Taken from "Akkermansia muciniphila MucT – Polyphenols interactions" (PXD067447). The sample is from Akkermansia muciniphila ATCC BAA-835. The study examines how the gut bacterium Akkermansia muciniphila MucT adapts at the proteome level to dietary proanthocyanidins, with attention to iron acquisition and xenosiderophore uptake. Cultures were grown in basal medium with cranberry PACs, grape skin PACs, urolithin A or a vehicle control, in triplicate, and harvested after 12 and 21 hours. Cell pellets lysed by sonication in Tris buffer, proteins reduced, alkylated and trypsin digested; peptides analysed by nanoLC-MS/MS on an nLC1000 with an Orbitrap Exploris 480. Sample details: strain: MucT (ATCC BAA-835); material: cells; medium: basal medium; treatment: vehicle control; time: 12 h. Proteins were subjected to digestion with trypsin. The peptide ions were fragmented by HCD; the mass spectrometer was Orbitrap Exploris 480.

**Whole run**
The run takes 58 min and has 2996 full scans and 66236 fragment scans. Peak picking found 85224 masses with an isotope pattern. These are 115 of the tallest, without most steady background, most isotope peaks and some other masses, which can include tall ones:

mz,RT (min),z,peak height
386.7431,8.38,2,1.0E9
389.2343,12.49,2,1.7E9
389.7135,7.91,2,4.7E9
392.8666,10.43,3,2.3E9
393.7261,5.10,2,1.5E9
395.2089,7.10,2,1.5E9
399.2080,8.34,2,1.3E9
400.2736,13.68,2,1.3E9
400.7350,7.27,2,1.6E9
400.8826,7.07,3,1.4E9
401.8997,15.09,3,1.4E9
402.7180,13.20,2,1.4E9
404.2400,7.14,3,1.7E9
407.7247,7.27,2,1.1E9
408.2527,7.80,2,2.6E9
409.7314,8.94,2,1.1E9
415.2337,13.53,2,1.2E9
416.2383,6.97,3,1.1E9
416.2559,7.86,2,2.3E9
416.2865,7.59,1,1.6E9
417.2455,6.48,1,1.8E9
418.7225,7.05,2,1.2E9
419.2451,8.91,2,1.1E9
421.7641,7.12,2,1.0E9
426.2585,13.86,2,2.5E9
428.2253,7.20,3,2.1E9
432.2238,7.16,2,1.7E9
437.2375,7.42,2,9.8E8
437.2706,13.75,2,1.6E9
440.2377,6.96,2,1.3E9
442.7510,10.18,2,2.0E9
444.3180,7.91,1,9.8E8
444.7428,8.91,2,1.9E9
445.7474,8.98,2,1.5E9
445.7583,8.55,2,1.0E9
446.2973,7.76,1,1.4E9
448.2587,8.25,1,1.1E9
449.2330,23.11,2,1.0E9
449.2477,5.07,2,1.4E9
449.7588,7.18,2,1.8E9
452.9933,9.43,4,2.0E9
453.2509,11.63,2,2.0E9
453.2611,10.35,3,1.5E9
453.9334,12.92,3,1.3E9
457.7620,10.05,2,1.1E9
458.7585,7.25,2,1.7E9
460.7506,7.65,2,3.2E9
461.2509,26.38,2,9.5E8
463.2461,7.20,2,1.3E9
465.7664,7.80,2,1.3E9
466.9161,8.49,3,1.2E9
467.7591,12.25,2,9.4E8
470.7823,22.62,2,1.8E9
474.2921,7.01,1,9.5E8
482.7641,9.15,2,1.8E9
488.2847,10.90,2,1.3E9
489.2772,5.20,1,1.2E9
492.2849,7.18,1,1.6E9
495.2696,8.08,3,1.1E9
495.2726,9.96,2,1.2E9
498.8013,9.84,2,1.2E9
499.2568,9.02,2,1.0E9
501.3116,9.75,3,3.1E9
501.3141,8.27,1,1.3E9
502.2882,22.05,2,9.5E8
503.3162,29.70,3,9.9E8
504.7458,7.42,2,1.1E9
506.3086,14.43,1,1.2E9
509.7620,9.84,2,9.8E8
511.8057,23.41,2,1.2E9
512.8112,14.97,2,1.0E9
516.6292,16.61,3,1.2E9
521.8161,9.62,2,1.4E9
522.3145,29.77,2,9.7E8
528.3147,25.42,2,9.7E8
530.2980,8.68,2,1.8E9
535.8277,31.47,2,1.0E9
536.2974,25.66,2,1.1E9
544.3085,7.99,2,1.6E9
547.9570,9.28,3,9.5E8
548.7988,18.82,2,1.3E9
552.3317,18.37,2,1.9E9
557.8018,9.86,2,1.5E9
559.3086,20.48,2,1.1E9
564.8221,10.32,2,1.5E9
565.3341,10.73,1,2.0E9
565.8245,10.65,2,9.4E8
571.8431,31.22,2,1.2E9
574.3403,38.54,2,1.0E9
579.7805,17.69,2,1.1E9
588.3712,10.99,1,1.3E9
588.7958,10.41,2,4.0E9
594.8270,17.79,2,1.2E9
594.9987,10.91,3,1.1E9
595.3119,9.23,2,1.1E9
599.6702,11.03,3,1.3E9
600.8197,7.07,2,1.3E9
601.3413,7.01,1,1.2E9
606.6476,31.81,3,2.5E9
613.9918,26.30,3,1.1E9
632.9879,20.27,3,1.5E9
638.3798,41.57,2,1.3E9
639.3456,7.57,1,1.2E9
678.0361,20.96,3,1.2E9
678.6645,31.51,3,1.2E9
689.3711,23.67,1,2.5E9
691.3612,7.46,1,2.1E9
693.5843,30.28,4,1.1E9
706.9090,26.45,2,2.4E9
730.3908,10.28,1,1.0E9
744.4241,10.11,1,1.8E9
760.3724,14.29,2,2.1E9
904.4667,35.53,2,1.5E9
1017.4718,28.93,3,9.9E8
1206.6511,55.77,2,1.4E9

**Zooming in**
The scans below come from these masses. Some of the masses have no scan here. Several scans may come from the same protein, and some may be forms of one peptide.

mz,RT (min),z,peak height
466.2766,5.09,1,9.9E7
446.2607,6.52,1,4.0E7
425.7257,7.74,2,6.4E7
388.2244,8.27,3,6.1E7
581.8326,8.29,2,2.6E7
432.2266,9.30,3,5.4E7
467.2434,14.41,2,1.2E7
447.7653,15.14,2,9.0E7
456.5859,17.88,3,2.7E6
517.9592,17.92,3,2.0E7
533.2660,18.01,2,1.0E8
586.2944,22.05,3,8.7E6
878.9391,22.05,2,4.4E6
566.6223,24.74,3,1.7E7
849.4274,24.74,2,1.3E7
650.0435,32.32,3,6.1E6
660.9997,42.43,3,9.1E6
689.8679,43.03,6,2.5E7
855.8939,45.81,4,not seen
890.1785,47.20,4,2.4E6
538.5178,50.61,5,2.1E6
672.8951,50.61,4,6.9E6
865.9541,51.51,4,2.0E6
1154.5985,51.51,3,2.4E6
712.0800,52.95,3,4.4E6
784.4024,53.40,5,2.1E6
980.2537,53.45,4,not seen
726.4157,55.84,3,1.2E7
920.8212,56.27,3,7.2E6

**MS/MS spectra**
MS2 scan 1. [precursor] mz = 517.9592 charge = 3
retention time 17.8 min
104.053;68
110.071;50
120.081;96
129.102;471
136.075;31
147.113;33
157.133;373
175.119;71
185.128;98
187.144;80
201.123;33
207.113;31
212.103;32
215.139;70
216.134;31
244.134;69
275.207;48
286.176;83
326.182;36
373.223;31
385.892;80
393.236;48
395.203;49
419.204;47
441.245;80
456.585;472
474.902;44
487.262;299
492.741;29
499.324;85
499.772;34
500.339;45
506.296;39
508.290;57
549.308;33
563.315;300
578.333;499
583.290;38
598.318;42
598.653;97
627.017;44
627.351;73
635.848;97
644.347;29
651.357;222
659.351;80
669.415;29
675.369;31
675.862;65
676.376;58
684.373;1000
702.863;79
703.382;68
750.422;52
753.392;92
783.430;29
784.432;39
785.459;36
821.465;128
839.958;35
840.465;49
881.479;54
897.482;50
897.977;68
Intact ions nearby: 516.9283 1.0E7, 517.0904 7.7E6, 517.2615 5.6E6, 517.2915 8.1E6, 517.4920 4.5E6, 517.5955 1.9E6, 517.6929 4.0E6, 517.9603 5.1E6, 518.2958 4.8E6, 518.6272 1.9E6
Interpretation: ALPDVRDGLKPSQR
Confidence in the match: highly likely
Protein: DNA topoisomerase (ATP-hydrolyzing) (Amuc_1286, B2URM6)
Fragment matches:
  157.133 a2+
  175.119 y1+
  185.128 b2+
  244.134 y4++
  393.236 y7++
  441.245 int(KPSQ)
  456.585 y12+++
  487.262 y4+
  578.333 y10++
  635.848 y11++
  675.369 y12-H2O++
  675.862 y12-NH3++
  684.373 y12++
  785.459 y7+
Probably co-isolated: TLAVPEHLR (2+, m/z 518.30): b2+ 215.139, b3+ 286.176, y5+ 651.357, y6+ 750.422, y7+ 821.465

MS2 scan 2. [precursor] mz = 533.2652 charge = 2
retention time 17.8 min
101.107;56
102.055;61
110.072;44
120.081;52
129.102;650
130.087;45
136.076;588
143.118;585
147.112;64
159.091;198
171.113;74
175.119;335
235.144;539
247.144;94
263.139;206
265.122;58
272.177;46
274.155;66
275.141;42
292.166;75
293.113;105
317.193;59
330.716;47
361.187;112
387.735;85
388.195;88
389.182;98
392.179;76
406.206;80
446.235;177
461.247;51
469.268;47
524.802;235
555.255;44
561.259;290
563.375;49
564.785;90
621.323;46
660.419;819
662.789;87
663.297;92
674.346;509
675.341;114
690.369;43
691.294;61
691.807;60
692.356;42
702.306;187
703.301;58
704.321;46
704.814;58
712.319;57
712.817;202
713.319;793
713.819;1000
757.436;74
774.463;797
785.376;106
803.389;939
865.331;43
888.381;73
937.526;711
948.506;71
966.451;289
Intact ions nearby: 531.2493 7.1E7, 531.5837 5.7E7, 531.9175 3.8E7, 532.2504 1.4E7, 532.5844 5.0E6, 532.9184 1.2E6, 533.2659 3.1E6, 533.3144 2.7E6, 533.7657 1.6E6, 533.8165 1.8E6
Interpretation: VYEIDEAAR
Confidence in the match: almost certain
Protein: DNA topoisomerase (ATP-hydrolyzing) (Amuc_1286, B2URM6)
Fragment matches:
  102.055 Imm-E
  136.076 Imm-Y
  175.119 y1+
  235.144 a2+
  263.139 b2+
  317.193 y3+
  392.179 b3+
  446.235 y4+
  561.259 y5+
  674.346 y6+
  785.376 y7-H2O+
  803.389 y7+
  966.451 y8+

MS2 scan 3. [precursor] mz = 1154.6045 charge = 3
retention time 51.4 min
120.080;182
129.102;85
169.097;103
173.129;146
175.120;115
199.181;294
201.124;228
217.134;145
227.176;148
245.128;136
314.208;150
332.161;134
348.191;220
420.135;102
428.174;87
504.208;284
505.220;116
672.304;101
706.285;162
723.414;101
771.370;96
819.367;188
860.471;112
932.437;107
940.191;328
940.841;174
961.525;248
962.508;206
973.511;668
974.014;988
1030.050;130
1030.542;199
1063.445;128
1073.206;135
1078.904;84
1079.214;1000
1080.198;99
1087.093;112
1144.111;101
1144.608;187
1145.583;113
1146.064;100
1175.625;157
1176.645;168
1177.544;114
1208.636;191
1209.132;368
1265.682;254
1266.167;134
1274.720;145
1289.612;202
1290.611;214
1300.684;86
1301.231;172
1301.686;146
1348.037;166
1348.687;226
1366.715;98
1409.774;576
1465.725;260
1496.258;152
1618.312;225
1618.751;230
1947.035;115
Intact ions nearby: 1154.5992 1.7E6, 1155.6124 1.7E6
Interpretation: IIPFSGDMAIEDLIPNDTMIVTITHSGYIKR selected as M+1
Confidence in the match: about even
Also possible: IIPFSGDMAIEDLIPN(deam)DTMIVTITHSGYIKR, less likely
The extra dalton could be deamidation or an isotope peak.
Protein: DNA topoisomerase (ATP-hydrolyzing) (Amuc_1286, B2URM6)
Fragment matches for the leading candidate:
  120.080 Imm-F
  175.120 y1+
  199.181 a2+
  227.176 b2+
  314.208 int(IVT)
  332.161 int(PFS)
  428.174 int(PNDT)
  504.208 int(PFSGD)
  672.304 int(PNDTMI)
  723.414 y6+
  860.471 y7+
  932.437 b9+
  961.525 y8+
  973.511 y17++
  974.014 y17++ M+1
  1030.050 y18++
  1144.111 y20++
  1144.608 y20++ M+1
  1208.636 y21++
  1209.132 y21++ M+1
  1274.720 y11+
  1289.612 b12+
  1290.611 b12+ M+1
  1300.684 y23++

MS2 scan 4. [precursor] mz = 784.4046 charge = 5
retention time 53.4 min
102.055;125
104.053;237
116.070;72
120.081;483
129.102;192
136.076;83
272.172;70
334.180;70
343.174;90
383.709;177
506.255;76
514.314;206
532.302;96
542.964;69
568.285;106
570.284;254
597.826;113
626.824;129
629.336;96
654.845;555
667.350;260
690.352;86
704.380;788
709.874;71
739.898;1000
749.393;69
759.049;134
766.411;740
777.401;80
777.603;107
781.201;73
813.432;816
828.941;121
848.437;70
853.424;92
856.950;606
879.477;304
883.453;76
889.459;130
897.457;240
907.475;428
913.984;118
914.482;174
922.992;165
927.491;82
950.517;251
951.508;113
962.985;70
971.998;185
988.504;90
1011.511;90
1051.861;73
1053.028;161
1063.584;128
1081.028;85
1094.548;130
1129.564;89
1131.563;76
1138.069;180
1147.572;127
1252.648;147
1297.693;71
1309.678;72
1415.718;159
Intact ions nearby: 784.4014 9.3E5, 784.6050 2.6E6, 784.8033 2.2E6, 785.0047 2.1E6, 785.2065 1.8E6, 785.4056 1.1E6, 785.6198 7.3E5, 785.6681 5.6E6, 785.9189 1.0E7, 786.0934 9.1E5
Interpretation: DARPQVVMNQLYKLTSMETSFAVNMLAIHDNRPK
Confidence in the match: almost certain
Protein: DNA topoisomerase (ATP-hydrolyzing) (Amuc_1286, B2URM6)
Fragment matches:
  102.055 Imm-E
  104.053 Imm-M
  120.081 Imm-F
  129.102 y1-H2O+
  136.076 Imm-Y
  334.180 b6++
  343.174 b3+
  383.709 b7++
  506.255 b9++
  514.314 y4+
  532.302 y9++
  568.285 b5+
  570.284 b10++
  597.826 y10++
  626.824 b11++
  629.336 y5+
  654.845 y11++
  667.350 b6+
  704.380 y12++
  739.898 y13++
  749.393 b7-NH3+
  766.411 b7+
  813.432 y14++
  828.941 b14++
  848.437 y15-NH3++
  856.950 y15++
  879.477 y7+
  889.459 y23+++
  897.457 b8+
  907.475 y16++
  913.984 b16-H2O++
  914.482 b16-NH3++
  922.992 b16++
  950.517 y8+
  962.985 y17-H2O++
  971.998 y17++
  988.504 b17++
  1011.511 b9+
  1053.028 b18++
  1063.584 y9+
  1081.028 y19++
  1094.548 b19-H2O++
  1131.563 y20++
  1138.069 b20-H2O++
  1252.648 b11+
  1415.718 b12+

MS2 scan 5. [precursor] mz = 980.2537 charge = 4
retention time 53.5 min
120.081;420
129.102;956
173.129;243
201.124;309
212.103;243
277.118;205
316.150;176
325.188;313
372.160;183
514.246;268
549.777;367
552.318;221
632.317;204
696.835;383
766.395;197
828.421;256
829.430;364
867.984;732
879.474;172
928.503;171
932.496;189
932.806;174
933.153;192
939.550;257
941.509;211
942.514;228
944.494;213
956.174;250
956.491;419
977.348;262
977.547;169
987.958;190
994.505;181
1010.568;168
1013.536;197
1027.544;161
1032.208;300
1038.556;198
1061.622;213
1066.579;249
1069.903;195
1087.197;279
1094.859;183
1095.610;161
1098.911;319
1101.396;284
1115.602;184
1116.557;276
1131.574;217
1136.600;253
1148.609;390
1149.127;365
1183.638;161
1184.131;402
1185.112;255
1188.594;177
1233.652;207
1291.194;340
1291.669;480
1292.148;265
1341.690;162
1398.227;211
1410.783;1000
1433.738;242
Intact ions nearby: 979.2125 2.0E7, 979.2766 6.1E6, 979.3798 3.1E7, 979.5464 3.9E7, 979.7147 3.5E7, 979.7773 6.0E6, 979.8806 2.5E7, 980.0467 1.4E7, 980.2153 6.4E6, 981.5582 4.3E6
Interpretation: DARPQVVMNQLYKLTSMETSFAVNMLAIHDNRPK
Confidence in the match: about even
Protein: DNA topoisomerase (ATP-hydrolyzing) (Amuc_1286, B2URM6), if the peptide is right
Fragment matches:
  120.081 Imm-F
  129.102 y1-H2O+
  212.103 b4-NH3++
  766.395 y6+
  879.474 y7+
  932.496 y8-H2O+
  1131.574 y20++
  1291.669 y11-NH3+

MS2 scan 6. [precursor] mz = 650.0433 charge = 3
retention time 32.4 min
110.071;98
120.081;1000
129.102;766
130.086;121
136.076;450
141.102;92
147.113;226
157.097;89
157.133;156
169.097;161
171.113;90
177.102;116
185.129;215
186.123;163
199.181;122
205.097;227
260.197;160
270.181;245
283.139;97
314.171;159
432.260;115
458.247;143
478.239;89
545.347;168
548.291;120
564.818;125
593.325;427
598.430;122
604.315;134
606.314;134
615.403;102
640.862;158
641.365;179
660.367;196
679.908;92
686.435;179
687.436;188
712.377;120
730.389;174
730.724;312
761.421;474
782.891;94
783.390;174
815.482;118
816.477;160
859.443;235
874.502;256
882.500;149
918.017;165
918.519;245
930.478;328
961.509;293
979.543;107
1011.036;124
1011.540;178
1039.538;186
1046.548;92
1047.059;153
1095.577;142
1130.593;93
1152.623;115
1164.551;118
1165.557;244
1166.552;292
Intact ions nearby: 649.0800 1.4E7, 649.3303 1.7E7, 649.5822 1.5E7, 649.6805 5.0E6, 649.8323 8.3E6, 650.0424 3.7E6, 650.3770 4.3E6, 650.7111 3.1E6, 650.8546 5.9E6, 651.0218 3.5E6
Interpretation: IAELYKDKILTDISGIR
Confidence in the match: almost certain
Protein: DNA topoisomerase (ATP-hydrolyzing) (Amuc_1286, B2URM6)
Fragment matches:
  136.076 Imm-Y
  157.133 a2+
  185.129 b2+
  314.171 b3+
  432.260 y4+
  545.347 y5+
  660.367 y6+
  679.908 y12++
  761.421 y7+
  874.502 y8+
  882.500 y15++
  918.017 y16++
  918.519 y16++ M+1
Probably co-isolated: GLSIAFDLATHR (2+, m/z 650.86): b2+ 171.113, y6+ 712.377, y7+ 859.443, y8+ 930.478, y10+ 1130.593

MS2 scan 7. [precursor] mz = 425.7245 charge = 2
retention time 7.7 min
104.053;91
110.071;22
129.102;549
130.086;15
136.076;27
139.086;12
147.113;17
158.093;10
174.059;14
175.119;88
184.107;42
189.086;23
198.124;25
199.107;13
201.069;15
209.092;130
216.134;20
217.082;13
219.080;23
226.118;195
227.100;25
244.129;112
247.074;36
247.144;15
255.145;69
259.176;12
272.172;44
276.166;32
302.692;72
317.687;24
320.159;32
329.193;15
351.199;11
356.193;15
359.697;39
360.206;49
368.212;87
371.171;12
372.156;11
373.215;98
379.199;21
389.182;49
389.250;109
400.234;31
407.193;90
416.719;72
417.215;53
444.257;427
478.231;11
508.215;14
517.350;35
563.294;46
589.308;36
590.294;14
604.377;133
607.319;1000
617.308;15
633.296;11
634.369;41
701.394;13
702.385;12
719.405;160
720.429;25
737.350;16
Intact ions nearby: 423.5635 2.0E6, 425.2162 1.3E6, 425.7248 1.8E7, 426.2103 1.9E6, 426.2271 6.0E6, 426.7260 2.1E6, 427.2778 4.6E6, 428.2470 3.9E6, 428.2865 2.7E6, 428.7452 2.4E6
Interpretation: DKYATPR
Confidence in the match: almost certain
Protein: DNA topoisomerase (ATP-hydrolyzing) (Amuc_1286, B2URM6)
Fragment matches:
  136.076 Imm-Y
  158.093 y1-NH3+
  175.119 y1+
  199.107 int(TP)
  216.134 a2+
  226.118 b2-H2O+
  227.100 b2-NH3+
  244.129 b2+
  255.145 y2-NH3+
  272.172 y2+
  356.193 y3-NH3+
  359.697 y6-NH3++
  368.212 y6++
  373.215 y3+
  379.199 a3+
  389.182 b3-H2O+
  407.193 b3+
  416.719 precursor-H2O++
  417.215 precursor-NH3++
  444.257 y4+
  478.231 b4+
  589.308 y5-H2O+
  590.294 y5-NH3+
  607.319 y5+

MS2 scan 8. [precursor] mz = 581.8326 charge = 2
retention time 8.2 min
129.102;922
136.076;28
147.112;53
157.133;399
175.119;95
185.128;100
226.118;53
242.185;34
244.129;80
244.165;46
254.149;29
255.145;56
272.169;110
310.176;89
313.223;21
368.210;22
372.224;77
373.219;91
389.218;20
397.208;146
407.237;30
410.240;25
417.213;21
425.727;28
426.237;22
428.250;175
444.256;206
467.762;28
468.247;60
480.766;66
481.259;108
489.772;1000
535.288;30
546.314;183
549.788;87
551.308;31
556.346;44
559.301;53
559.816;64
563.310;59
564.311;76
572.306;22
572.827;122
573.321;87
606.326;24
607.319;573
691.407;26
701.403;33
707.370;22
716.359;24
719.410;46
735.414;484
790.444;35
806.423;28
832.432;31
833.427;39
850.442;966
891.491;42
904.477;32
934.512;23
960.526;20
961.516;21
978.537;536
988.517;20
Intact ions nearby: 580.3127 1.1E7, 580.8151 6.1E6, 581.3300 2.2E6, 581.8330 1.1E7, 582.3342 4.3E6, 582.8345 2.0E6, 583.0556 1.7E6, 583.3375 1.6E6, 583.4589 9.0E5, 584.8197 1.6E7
Against scan 7, the neutral mass is about 312.22 Da heavier. Shared peaks include scan 7's y1+, y2+, y3+, y4+, y5+ and y6++. Shifted by that mass: scan 7's b2+ to 556.346 (b5+ here), b3+ to 719.410 (b6+ here), b4+ to 790.444 (b7+ here).
Interpretation: AIKDKYATPR
Confidence in the match: almost certain
Protein: DNA topoisomerase (ATP-hydrolyzing) (Amuc_1286, B2URM6)
Fragment matches:
  136.076 Imm-Y
  157.133 a2+
  175.119 y1+
  185.128 b2+
  242.185 int(IK)
  244.129 int(KD)
  255.145 y2-NH3+
  272.169 y2+
  313.223 b3+
  368.210 y6++
  372.224 int(KDK)
  373.219 y3+
  410.240 b4-H2O+
  417.213 y7-NH3++
  425.727 y7++
  428.250 b4+
  444.256 y4+
  480.766 y8-H2O++
  481.259 y8-NH3++
  489.772 y8++
  535.288 int(KDKY)
  546.314 y9++
  556.346 b5+
  572.827 precursor-H2O++
  573.321 precursor-NH3++
  607.319 y5+
  701.403 b6-H2O+
  719.410 b6+
  735.414 y6+
  790.444 b7+
  832.432 y7-H2O+
  850.442 y7+
  891.491 b8+
  960.526 y8-H2O+
  961.516 y8-NH3+
  978.537 y8+

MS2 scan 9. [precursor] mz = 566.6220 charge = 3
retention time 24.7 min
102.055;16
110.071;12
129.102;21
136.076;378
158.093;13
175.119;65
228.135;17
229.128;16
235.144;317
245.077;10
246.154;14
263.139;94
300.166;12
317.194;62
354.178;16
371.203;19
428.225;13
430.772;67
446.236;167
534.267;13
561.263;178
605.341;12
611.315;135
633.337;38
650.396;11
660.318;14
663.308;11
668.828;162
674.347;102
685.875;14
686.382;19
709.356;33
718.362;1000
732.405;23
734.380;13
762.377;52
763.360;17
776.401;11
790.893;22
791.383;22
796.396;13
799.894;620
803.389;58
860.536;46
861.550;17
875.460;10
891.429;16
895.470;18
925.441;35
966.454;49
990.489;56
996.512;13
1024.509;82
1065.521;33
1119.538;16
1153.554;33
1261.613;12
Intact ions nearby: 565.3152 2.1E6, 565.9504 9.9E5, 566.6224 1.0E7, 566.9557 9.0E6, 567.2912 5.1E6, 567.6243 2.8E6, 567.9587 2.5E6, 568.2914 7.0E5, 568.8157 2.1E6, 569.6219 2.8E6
Relative to scan 2, the neutral mass is about 632.33 Da heavier. Shared peaks include scan 2's b2+, y1+, y3+, y4+, y5+, y6+, y7+ and y8+. Shifted by that mass: that scan's b3+ to 1024.509 (b8+ here).
Interpretation: VYVDRVYEIDEAAR
Confidence in the match: almost certain
Protein: DNA topoisomerase (ATP-hydrolyzing) (Amuc_1286, B2URM6)
Fragment matches:
  102.055 Imm-E
  136.076 Imm-Y
  158.093 y1-NH3+
  175.119 y1+
  229.128 y2-NH3+
  235.144 a2+
  245.077 int(DE)
  246.154 y2+
  263.139 b2+
  300.166 y3-NH3+
  317.194 y3+
  371.203 int(VDR)
  428.225 y4-H2O+
  446.236 y4+
  534.267 int(YVDR)
  561.263 y5+
  605.341 a5+
  611.315 y10++
  633.337 b5+
  660.318 y11-NH3++
  668.828 y11++
  674.347 y6+
  709.356 y12-H2O++
  718.362 y12++
  732.405 b6+
  762.377 b13++
  790.893 y13-H2O++
  791.383 y13-NH3++
  799.894 y13++
  803.389 y7+
  895.470 b7+
  966.454 y8+
  996.512 a8+
  1024.509 b8+
  1065.521 y9+

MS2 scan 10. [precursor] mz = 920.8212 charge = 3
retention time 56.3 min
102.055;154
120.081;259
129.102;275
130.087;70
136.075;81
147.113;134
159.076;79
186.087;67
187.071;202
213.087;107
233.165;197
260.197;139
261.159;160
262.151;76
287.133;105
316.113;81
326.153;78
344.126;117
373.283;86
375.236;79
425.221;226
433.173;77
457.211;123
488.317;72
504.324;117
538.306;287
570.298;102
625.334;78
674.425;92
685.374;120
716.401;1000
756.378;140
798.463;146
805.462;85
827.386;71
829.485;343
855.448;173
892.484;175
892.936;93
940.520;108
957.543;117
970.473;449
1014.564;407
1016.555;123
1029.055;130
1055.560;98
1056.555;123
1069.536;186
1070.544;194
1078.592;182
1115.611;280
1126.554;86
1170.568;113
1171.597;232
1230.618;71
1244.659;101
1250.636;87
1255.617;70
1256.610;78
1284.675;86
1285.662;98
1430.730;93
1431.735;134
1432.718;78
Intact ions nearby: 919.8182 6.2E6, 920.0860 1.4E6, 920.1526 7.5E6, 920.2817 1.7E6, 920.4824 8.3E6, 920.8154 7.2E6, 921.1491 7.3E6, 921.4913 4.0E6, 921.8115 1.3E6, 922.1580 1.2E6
Interpretation: IKPVDVASELSTSFLDYSMSVIISR selected as M+3
Confidence in the match: highly likely
Protein: DNA topoisomerase (ATP-hydrolyzing) (Amuc_1286, B2URM6)
Fragment matches:
  102.055 Imm-E
  120.081 Imm-F
  136.075 Imm-Y
  262.151 y2+
  375.236 y3+
  488.317 y4+
  674.425 y6+
  805.462 y7+
  892.484 y8+
  1055.560 y9+
  1056.555 y9+ M+1
  1126.554 b21-H2O++
  1170.568 y10+
  1430.730 y12+
  1431.735 y12+ M+1

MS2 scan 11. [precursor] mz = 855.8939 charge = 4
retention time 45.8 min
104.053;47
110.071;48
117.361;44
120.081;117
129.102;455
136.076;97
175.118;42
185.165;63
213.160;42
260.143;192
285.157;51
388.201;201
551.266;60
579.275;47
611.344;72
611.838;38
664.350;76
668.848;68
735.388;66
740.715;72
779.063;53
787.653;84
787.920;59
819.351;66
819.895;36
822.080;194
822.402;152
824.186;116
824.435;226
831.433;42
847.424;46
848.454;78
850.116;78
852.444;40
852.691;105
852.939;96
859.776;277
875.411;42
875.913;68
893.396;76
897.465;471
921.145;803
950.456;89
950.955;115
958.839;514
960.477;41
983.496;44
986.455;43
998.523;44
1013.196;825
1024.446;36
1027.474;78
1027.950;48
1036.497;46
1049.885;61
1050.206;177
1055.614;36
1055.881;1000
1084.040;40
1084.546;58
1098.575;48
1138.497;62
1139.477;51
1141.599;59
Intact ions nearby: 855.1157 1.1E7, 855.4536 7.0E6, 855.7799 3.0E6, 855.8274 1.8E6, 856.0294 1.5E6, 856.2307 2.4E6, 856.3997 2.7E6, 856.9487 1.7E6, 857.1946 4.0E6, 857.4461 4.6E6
Interpretation: IVGDTMGNYHPHGDAAIYGTLVNMAQDWSMR
Confidence in the match: about even
Protein: DNA topoisomerase (ATP-hydrolyzing) (Amuc_1286, B2URM6), if the peptide is right
Fragment matches:
  104.053 Imm-M
  110.071 Imm-H
  136.076 Imm-Y
  175.118 y1+
  185.165 a2+
  213.160 b2+
  579.275 y4+
  875.411 b17++
  875.913 b17++ M+1
  893.396 y7+
  1024.446 y8+
  1027.474 b20-NH3++
  1138.497 y9+

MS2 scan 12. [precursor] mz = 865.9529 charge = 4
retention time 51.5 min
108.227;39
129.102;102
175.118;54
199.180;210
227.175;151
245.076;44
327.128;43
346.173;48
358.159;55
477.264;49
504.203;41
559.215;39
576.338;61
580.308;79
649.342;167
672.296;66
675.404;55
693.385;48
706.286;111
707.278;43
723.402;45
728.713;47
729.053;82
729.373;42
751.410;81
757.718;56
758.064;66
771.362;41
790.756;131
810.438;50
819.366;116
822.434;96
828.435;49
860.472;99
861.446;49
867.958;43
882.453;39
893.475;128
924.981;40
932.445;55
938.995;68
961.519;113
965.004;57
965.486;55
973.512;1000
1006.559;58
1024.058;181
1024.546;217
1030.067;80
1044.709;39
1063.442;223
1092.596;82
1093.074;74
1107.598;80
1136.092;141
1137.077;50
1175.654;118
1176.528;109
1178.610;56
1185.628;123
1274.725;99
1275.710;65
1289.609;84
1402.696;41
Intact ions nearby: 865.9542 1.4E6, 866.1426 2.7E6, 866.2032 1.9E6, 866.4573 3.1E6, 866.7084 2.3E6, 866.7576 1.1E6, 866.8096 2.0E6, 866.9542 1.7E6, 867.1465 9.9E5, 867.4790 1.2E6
Interpretation: IIPFSGDMAIEDLIPNDTMIVTITHSGYIKR
Confidence in the match: highly likely
Protein: DNA topoisomerase (ATP-hydrolyzing) (Amuc_1286, B2URM6)
Fragment matches:
  175.118 y1+
  199.180 a2+
  227.175 b2+
  245.076 int(ED)
  327.128 int(PND)
  358.159 int(IED)
  559.215 int(PNDTM)
  649.342 y17+++
  723.402 y6+
  751.410 y13-NH3++
  810.438 y14++
  860.472 y7+
  861.446 precursor-H2O++++
  867.958 y15++
  924.981 y16++
  932.445 b9+
  961.519 y8+
  965.004 y17-NH3++
  973.512 y17++
  1030.067 y18++
  1175.654 y10+
  1274.725 y11+
  1289.609 b12+
  1402.696 b13+

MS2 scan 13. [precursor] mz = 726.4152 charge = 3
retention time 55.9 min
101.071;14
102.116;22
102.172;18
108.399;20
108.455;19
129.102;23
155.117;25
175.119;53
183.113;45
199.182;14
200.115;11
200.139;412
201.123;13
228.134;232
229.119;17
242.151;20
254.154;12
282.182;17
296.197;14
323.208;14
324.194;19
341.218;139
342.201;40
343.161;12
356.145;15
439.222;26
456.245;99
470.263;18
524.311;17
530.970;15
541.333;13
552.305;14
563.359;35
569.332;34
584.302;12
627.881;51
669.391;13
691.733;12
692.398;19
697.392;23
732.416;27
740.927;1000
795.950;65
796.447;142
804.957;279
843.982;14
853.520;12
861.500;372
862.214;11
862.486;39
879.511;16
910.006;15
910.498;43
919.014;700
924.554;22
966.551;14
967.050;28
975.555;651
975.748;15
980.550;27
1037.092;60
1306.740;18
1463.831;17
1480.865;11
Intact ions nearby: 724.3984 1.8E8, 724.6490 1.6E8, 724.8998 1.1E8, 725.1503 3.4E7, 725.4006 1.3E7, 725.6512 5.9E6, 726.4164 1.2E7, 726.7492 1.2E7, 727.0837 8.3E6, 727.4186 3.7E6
Interpretation: NLLDLQPEEAIAAILRLER
Confidence in the match: almost certain
Protein: DNA topoisomerase (ATP-hydrolyzing) (Amuc_1286, B2URM6)
Fragment matches:
  101.071 Imm-Q
  175.119 y1+
  200.139 a2+
  201.123 int(LD-CO)
  228.134 b2+
  229.119 int(LD)
  242.151 int(LQ)
  323.208 b3-H2O+
  324.194 b3-NH3+
  341.218 b3+
  342.201 int(LLD)
  356.145 int(PEE)
  439.222 b4-NH3+
  456.245 b4+
  470.263 int(LDLQ)
  541.333 a5+
  552.305 b5-NH3+
  563.359 y10++
  569.332 b5+
  627.881 y11++
  669.391 a6+
  692.398 y12++
  697.392 b6+
  732.416 y13-NH3++
  740.927 y13++
  795.950 y14-H2O++
  796.447 y14-NH3++
  804.957 y14++
  853.520 y7-NH3+
  861.500 y15++
  910.006 y16-H2O++
  910.498 y16-NH3++
  919.014 y16++
  966.551 y17-H2O++
  967.050 y17-NH3++
  975.555 y17++
  1463.831 y13-NH3+

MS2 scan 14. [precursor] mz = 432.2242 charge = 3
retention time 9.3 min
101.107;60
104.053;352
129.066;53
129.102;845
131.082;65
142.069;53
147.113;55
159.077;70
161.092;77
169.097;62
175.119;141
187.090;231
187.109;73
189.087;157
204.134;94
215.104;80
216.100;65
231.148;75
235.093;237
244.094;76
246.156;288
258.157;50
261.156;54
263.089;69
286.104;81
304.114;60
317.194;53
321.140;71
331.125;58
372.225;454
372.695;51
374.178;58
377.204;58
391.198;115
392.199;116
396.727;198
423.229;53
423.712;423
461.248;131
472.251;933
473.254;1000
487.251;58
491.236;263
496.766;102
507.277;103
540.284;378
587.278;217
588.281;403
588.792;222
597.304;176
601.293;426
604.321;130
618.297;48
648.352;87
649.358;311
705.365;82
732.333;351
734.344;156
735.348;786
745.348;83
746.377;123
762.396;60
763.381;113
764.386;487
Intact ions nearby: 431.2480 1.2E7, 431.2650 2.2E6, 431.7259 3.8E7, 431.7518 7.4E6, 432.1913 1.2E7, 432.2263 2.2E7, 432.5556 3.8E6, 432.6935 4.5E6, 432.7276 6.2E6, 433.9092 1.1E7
Interpretation: TNSAEYRVQAR
Confidence in the match: highly likely
Protein: DNA topoisomerase (ATP-hydrolyzing) (Amuc_1286, B2URM6)
Fragment matches:
  175.119 y1+
  216.100 b2+
  246.156 y2+
  286.104 b3-NH3+
  396.727 y6++
  461.248 y7++
  496.766 y8++
  540.284 y9++
  588.792 y10-NH3++
  597.304 y10++
Probably co-isolated: KFDPEAR (2+, m/z 431.73): b3+ 391.198, y4+ 472.251, y5+ 587.278, y6+ 734.344

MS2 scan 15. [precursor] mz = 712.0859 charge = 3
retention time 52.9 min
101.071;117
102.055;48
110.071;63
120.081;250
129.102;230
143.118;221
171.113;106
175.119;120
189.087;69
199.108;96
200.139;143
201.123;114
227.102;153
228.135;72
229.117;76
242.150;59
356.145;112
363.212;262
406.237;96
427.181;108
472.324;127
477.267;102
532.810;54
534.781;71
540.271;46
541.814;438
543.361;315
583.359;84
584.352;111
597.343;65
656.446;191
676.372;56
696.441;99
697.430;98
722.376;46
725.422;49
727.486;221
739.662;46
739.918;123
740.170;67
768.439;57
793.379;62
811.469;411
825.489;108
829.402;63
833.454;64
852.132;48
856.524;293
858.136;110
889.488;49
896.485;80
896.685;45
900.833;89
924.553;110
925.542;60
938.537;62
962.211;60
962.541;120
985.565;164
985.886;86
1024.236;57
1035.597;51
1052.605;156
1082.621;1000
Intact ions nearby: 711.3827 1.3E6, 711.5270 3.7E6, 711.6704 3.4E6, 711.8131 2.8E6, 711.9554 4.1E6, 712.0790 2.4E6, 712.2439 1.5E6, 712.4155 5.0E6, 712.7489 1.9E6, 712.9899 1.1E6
Interpretation: NIKNLLDLQPEEAIAAILR
Confidence in the match: highly likely
Protein: DNA topoisomerase (ATP-hydrolyzing) (Amuc_1286, B2URM6)
Fragment matches:
  101.071 Imm-Q
  102.055 Imm-E
  175.119 y1+
  199.108 int(PE-CO)
  200.139 a2+
  201.123 int(LD-CO)
  227.102 int(PE)
  228.135 b2+
  229.117 int(LD)
  242.150 int(LQ)
  356.145 int(PEE)
  406.237 b7++
  427.181 int(PEEA)
  472.324 y4+
  532.810 y10-H2O++
  541.814 y10++
  543.361 y5+
  583.359 b5+
  656.446 y6+
  696.441 b6+
  727.486 y7+
  811.469 b7+
  856.524 y8+
  924.553 b8+
  985.565 y9+
  1052.605 b9+
  1082.621 y10+

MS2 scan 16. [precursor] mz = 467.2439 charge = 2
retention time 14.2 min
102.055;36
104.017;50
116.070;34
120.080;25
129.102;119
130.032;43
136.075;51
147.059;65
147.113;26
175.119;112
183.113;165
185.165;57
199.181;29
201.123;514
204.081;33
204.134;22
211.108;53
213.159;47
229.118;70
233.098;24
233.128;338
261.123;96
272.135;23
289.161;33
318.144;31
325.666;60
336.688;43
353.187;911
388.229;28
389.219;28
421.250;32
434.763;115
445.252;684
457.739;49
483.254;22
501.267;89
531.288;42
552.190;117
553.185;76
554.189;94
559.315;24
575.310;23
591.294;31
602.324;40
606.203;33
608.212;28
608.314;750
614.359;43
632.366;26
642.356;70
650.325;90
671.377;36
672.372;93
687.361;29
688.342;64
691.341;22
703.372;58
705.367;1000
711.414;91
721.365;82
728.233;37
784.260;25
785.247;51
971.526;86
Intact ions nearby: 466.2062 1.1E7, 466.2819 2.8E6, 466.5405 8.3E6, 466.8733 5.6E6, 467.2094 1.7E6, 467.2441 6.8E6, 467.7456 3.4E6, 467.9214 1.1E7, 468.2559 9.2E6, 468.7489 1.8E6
Interpretation: EVPYGVNR
Confidence in the match: almost certain
Protein: DNA topoisomerase (ATP-hydrolyzing) (Amuc_1286, B2URM6)
Fragment matches:
  102.055 a1+
  136.075 Imm-Y
  175.119 y1+
  201.123 a2+
  211.108 b2-H2O+
  229.118 b2+
  233.128 int(PY-CO)
  261.123 int(PY)
  272.135 y2-NH3+
  289.161 y2+
  318.144 int(PYG)
  353.187 y6++
  388.229 y3+
  445.252 y4+
  591.294 y5-NH3+
  608.314 y5+
  688.342 y6-NH3+
  705.367 y6+

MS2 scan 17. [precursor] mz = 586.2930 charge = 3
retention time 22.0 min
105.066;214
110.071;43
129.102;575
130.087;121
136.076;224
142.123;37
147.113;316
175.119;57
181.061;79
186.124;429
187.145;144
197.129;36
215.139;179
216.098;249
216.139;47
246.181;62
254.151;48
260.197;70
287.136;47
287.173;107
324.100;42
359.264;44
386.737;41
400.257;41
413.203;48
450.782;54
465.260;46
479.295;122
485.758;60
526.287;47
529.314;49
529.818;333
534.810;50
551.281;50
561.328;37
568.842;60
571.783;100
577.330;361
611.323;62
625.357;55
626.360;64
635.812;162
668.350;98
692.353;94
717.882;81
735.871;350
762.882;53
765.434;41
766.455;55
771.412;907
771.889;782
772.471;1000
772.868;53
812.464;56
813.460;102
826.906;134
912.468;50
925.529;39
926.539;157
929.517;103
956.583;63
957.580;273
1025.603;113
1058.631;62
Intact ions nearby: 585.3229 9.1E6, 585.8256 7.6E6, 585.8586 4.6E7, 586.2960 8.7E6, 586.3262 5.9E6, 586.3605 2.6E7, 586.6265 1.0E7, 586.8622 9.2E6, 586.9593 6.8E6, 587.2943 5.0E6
Interpretation: SQASIQGDRYVFTER
Confidence in the match: almost certain
Protein: DNA topoisomerase (ATP-hydrolyzing) (Amuc_1286, B2URM6)
Fragment matches:
  136.076 Imm-Y
  175.119 y1+
  216.098 b2+
  287.136 b3+
  485.758 y7++
  571.783 y9++
  635.812 y10++
  692.353 y11++
  735.871 y12++
  762.882 y13-NH3++
  826.906 y14-NH3++
Probably co-isolated: LTGKPLSDLVK (2+, m/z 585.86): y1+ 147.113, b2+ 215.139, y2+ 246.181, y3+ 359.264, b4+ 400.257, y5+ 561.328, b9+ 925.529, y9+ 956.583

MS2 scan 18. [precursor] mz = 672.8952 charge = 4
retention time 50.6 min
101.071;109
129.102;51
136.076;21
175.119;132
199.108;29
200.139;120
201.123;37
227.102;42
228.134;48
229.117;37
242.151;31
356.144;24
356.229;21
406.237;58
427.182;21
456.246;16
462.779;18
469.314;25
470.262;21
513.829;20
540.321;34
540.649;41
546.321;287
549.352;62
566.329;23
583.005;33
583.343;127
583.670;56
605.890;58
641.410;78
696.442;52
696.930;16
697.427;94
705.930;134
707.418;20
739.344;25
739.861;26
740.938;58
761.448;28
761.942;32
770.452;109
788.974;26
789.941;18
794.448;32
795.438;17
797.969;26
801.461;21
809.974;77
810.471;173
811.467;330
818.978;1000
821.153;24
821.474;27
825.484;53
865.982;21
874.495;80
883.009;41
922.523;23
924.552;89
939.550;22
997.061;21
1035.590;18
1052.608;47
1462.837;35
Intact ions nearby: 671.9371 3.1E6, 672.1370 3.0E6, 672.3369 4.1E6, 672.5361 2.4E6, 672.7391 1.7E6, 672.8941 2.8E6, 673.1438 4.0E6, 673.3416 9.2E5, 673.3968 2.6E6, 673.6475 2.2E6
Relative to scan 15, this peptide measures about 554.32 Da heavier. Shared peaks include that scan's b2+, b6+, b7+, b7++, b8+, b9+ and y1+. Shifted by that mass, divided by the ion's charge: that scan's y10++ to 818.978 (y14++ here).
Interpretation: NIKNLLDLQPEEAIAAILRLERR
Confidence in the match: almost certain
Protein: DNA topoisomerase (ATP-hydrolyzing) (Amuc_1286, B2URM6)
Fragment matches:
  101.071 Imm-Q
  175.119 y1+
  199.108 int(PE-CO)
  200.139 a2+
  201.123 int(LD-CO)
  227.102 int(PE)
  228.134 b2+
  229.117 int(LD)
  242.151 int(LQ)
  356.144 int(PEE)
  356.229 b3+
  406.237 b7++
  427.182 int(PEEA)
  456.246 int(NLLD)
  462.779 b8++
  469.314 int(IKNL)
  470.262 int(LDLQ)
  513.829 y8++
  546.321 y14+++
  549.352 y9++
  566.329 b5-NH3+
  605.890 y10++
  641.410 y11++
  696.442 b6+
  696.930 y12-H2O++
  705.930 y12++
  761.448 y13-H2O++
  761.942 y13-NH3++
  770.452 y13++
  794.448 b7-NH3+
  809.974 y14-H2O++
  810.471 y14-NH3++
  811.467 b7+
  818.978 y14++
  821.153 y21+++
  874.495 y15-NH3++
  883.009 y15++
  924.552 b8+
  939.550 y16++
  997.061 y17++
  1035.590 b9-NH3+
  1052.608 b9+

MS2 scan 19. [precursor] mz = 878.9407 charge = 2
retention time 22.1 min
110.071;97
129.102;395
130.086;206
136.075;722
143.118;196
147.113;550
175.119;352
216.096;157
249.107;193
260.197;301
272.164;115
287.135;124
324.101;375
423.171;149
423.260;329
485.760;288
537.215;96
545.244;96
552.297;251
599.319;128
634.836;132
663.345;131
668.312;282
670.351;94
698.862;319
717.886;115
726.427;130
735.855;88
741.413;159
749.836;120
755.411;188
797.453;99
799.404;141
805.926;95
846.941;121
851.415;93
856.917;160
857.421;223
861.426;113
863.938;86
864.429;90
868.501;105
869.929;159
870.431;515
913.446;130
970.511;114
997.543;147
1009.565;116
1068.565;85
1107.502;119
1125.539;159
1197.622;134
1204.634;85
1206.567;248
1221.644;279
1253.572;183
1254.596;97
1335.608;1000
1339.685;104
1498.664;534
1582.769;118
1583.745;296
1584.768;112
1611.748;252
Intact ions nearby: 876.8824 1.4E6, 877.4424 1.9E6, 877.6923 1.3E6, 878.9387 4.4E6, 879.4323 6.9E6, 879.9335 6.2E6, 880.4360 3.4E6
Same neutral mass as scan 17, in a different charge state and at about the same time. Recurring here: scan 17's b2+, b3+, y1+ and y7++.
Interpretation: SQASIQGDRYVFTER
Confidence in the match: highly likely
Protein: DNA topoisomerase (ATP-hydrolyzing) (Amuc_1286, B2URM6)
Fragment matches:
  136.075 Imm-Y
  175.119 y1+
  216.096 b2+
  287.135 b3+
  485.760 y7++
  869.929 precursor-H2O++
  970.511 y7+
  1125.539 y9-NH3+
Probably co-isolated: AALRDAKAAEAEAAGITE (2+, m/z 879.46): y2+ 249.107, b7+ 726.427, b9+ 868.501, b10+ 997.543, b12+ 1197.622

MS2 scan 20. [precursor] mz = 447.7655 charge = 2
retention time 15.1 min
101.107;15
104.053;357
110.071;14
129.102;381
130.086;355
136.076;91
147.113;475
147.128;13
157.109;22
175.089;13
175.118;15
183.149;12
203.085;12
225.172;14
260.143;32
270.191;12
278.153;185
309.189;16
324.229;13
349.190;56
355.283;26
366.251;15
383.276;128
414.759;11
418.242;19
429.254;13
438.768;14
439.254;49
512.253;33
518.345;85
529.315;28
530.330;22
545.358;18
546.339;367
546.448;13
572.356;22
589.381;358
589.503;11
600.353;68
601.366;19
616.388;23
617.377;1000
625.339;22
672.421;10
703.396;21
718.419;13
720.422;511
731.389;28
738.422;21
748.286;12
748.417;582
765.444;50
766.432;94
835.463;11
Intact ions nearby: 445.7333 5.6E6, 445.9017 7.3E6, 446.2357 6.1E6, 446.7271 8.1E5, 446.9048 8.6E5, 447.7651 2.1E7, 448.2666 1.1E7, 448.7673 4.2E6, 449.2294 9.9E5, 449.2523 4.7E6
Interpretation: RILYAMK
Confidence in the match: almost certain
Protein: DNA topoisomerase (ATP-hydrolyzing) (Amuc_1286, B2URM6)
Fragment matches:
  101.107 Imm-K
  104.053 Imm-M
  129.102 y1-H2O+
  130.086 y1-NH3+
  136.076 Imm-Y
  147.113 y1+
  175.089 int(AM-CO)
  203.085 int(AM)
  260.143 y2-H2O+
  270.191 b2+
  278.153 y2+
  309.189 b5++
  349.190 y3+
  355.283 a3+
  366.251 b3-NH3+
  383.276 b3+
  439.254 precursor-NH3++
  512.253 y4+
  518.345 a4+
  529.315 b4-NH3+
  546.339 b4+
  589.381 a5+
  600.353 b5-NH3+
  617.377 b5+
  625.339 y5+
  720.422 a6+
  731.389 b6-NH3+
  738.422 y6+
  748.417 b6+

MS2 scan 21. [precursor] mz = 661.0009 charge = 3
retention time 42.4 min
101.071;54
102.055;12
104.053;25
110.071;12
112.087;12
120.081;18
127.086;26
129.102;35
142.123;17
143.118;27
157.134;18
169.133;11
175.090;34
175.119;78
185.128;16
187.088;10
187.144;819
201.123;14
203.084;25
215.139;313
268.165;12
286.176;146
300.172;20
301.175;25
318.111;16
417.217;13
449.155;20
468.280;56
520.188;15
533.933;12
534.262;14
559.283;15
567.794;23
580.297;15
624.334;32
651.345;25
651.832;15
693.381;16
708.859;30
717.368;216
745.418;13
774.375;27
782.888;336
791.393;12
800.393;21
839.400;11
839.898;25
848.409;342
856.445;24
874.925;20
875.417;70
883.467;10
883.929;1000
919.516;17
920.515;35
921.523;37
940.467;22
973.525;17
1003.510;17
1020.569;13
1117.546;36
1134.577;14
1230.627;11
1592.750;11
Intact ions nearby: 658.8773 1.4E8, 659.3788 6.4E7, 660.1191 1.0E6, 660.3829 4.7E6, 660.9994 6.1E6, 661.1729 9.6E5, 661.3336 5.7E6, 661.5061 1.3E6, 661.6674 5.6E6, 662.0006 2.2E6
Interpretation: TLAMMDAINFYIEHRR
Confidence in the match: almost certain
Protein: DNA topoisomerase (ATP-hydrolyzing) (Amuc_1286, B2URM6)
Fragment matches:
  102.055 Imm-E
  104.053 Imm-M
  110.071 Imm-H
  112.087 Imm-R-NH3
  120.081 Imm-F
  157.134 int(LA-CO)
  175.090 int(AM-CO)
  175.119 y1+
  185.128 int(LA)
  187.144 a2+
  203.084 int(AM)
  215.139 b2+
  268.165 b3-H2O+
  286.176 b3+
  318.111 int(MDA)
  417.217 b4+
  449.155 int(AMMD)
  468.280 y3+
  559.283 y8-NH3++
  567.794 y8++
  580.297 y4-NH3+
  624.334 y9++
  651.345 y10-NH3++
  693.381 y5-NH3+
  708.859 y11-NH3++
  717.368 y11++
  774.375 y12-NH3++
  782.888 y12++
  839.400 y13-H2O++
  839.898 y13-NH3++
  848.409 y13++
  856.445 y6-NH3+
  874.925 y14-H2O++
  875.417 y14-NH3++
  883.929 y14++
  940.467 y15++
  1003.510 y7-NH3+
  1117.546 y8-NH3+
  1134.577 y8+
  1230.627 y9-NH3+

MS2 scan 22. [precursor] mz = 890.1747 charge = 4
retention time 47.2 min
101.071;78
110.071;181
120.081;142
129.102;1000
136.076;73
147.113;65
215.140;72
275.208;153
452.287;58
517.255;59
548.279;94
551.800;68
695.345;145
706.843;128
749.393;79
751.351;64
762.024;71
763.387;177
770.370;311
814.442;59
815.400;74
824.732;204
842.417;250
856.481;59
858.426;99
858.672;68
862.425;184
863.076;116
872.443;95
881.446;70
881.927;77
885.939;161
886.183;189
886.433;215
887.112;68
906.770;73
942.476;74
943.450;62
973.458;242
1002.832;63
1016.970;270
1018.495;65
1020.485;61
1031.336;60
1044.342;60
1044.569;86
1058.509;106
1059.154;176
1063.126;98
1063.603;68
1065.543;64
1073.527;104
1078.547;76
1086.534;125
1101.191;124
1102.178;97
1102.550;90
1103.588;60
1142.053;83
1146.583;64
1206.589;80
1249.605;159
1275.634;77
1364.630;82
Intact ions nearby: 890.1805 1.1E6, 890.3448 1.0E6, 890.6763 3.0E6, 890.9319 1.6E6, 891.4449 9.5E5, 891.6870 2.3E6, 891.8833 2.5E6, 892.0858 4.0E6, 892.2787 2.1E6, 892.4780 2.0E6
Interpretation: GAKKDAEADFIEHLFAAQNHDYLMFFTNTGR
Confidence in the match: highly likely
Protein: DNA topoisomerase (ATP-hydrolyzing) (Amuc_1286, B2URM6)
Fragment matches:
  101.071 a2+
  110.071 Imm-H
  120.081 b3-H2O++
  136.076 Imm-Y
  517.255 b10++
  548.279 y5+
  695.345 y6+
  706.843 b13++
  751.351 y12++
  763.387 b14++
  770.370 b21+++
  824.732 b22+++
  842.417 y7+
  862.425 b23+++
  872.443 b16++
  886.433 b9+
  943.450 y16++
  973.458 y8+
  1016.970 y17++
  1020.485 b19-NH3++
  1073.527 y18++
  1086.534 y9+
  1101.191 y28+++
  1142.053 y19++
  1146.583 b11+
  1249.605 y10+
  1275.634 b12+
  1364.630 y11+

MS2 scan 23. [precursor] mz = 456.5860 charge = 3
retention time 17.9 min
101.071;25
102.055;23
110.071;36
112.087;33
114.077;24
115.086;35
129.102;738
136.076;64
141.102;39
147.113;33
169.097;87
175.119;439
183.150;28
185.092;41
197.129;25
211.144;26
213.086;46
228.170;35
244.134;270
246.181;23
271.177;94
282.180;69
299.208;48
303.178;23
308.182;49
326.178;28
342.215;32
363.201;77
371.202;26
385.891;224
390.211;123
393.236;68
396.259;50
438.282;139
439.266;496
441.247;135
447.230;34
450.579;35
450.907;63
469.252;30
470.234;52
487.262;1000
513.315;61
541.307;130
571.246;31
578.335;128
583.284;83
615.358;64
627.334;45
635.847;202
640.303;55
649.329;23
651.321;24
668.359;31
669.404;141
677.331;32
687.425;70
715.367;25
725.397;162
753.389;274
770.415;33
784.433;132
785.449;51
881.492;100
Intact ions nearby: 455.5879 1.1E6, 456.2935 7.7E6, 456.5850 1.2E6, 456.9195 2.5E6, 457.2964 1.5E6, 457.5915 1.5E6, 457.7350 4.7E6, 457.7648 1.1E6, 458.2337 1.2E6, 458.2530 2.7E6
Compared with scan 1, this peptide measures about 184.12 Da lighter. The peaks in common include scan 1's y1+, y4+, y4++, y7++, y10++ and y11++.
Interpretation: PDVRDGLKPSQR
Confidence in the match: almost certain
Protein: DNA topoisomerase (ATP-hydrolyzing) (Amuc_1286, B2URM6)
Fragment matches:
  101.071 Imm-Q
  112.087 Imm-R-NH3
  175.119 y1+
  185.092 a2+
  213.086 b2+
  244.134 y4++
  299.208 int(GLK)
  303.178 y2+
  308.182 y5++
  371.202 int(DVR)
  385.891 y10+++
  390.211 y3+
  393.236 y7++
  396.259 int(GLKP)
  441.247 b8++
  450.579 precursor-H2O+++
  450.907 precursor-NH3+++
  469.252 y4-H2O+
  470.234 y4-NH3+
  487.262 y4+
  578.335 y10++
  583.284 b5+
  615.358 y5+
  627.334 y11-NH3++
  635.847 y11++
  640.303 b6+
  725.397 a7+
  753.389 b7+
  881.492 b8+

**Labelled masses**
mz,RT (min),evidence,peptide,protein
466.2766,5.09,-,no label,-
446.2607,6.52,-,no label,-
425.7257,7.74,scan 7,DKYATPR,DNA topoisomerase (ATP-hydrolyzing) (B2URM6)
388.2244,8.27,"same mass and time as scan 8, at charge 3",AIKDKYATPR,DNA topoisomerase (ATP-hydrolyzing) (B2URM6)
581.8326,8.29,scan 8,AIKDKYATPR,DNA topoisomerase (ATP-hydrolyzing) (B2URM6)
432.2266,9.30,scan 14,TNSAEYRVQAR,DNA topoisomerase (ATP-hydrolyzing) (B2URM6)
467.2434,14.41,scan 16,EVPYGVNR,DNA topoisomerase (ATP-hydrolyzing) (B2URM6)
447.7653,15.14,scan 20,RILYAMK,DNA topoisomerase (ATP-hydrolyzing) (B2URM6)
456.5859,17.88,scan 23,PDVRDGLKPSQR,DNA topoisomerase (ATP-hydrolyzing) (B2URM6)
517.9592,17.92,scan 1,ALPDVRDGLKPSQR,DNA topoisomerase (ATP-hydrolyzing) (B2URM6)
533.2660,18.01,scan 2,VYEIDEAAR,DNA topoisomerase (ATP-hydrolyzing) (B2URM6)
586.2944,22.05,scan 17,SQASIQGDRYVFTER,DNA topoisomerase (ATP-hydrolyzing) (B2URM6)
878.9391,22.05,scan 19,SQASIQGDRYVFTER,DNA topoisomerase (ATP-hydrolyzing) (B2URM6)
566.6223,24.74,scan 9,VYVDRVYEIDEAAR,DNA topoisomerase (ATP-hydrolyzing) (B2URM6)
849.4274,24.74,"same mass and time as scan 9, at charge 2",VYVDRVYEIDEAAR,DNA topoisomerase (ATP-hydrolyzing) (B2URM6)
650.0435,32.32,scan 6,IAELYKDKILTDISGIR,DNA topoisomerase (ATP-hydrolyzing) (B2URM6)
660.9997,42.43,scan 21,TLAMMDAINFYIEHRR,DNA topoisomerase (ATP-hydrolyzing) (B2URM6)
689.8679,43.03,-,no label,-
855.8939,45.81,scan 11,IVGDTMGNYHPHGDAAIYGTLVNMAQDWSMR (uncertain),"DNA topoisomerase (ATP-hydrolyzing) (B2URM6), if the peptide is right"
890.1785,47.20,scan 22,GAKKDAEADFIEHLFAAQNHDYLMFFTNTGR,DNA topoisomerase (ATP-hydrolyzing) (B2URM6)
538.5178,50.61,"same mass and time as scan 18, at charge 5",NIKNLLDLQPEEAIAAILRLERR,DNA topoisomerase (ATP-hydrolyzing) (B2URM6)
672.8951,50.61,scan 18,NIKNLLDLQPEEAIAAILRLERR,DNA topoisomerase (ATP-hydrolyzing) (B2URM6)
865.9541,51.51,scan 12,IIPFSGDMAIEDLIPNDTMIVTITHSGYIKR,DNA topoisomerase (ATP-hydrolyzing) (B2URM6)
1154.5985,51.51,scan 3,IIPFSGDMAIEDLIPNDTMIVTITHSGYIKR selected as M+1 (uncertain),DNA topoisomerase (ATP-hydrolyzing) (B2URM6)
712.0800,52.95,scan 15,NIKNLLDLQPEEAIAAILR,DNA topoisomerase (ATP-hydrolyzing) (B2URM6)
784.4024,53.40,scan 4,DARPQVVMNQLYKLTSMETSFAVNMLAIHDNRPK,DNA topoisomerase (ATP-hydrolyzing) (B2URM6)
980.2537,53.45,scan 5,DARPQVVMNQLYKLTSMETSFAVNMLAIHDNRPK (uncertain),"DNA topoisomerase (ATP-hydrolyzing) (B2URM6), if the peptide is right"
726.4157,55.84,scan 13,NLLDLQPEEAIAAILRLER,DNA topoisomerase (ATP-hydrolyzing) (B2URM6)
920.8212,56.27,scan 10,IKPVDVASELSTSFLDYSMSVIISR selected as M+3,DNA topoisomerase (ATP-hydrolyzing) (B2URM6)

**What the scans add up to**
- Scans 1, 2, 3, 4, 6, 7, 8, 9, 10, 12, 13, 14, 15, 16, 17, 18, 19, 20, 21, 22 and 23: 19 peptides of DNA topoisomerase (ATP-hydrolyzing) (Amuc_1286, B2URM6). These scans cover residues 6-51, 260-267, 274-290, 306-355, 425-439, 494-503, 507-548, 560-604 and 610-632 of its 873 residues. Scans 5 and 11 may belong here too.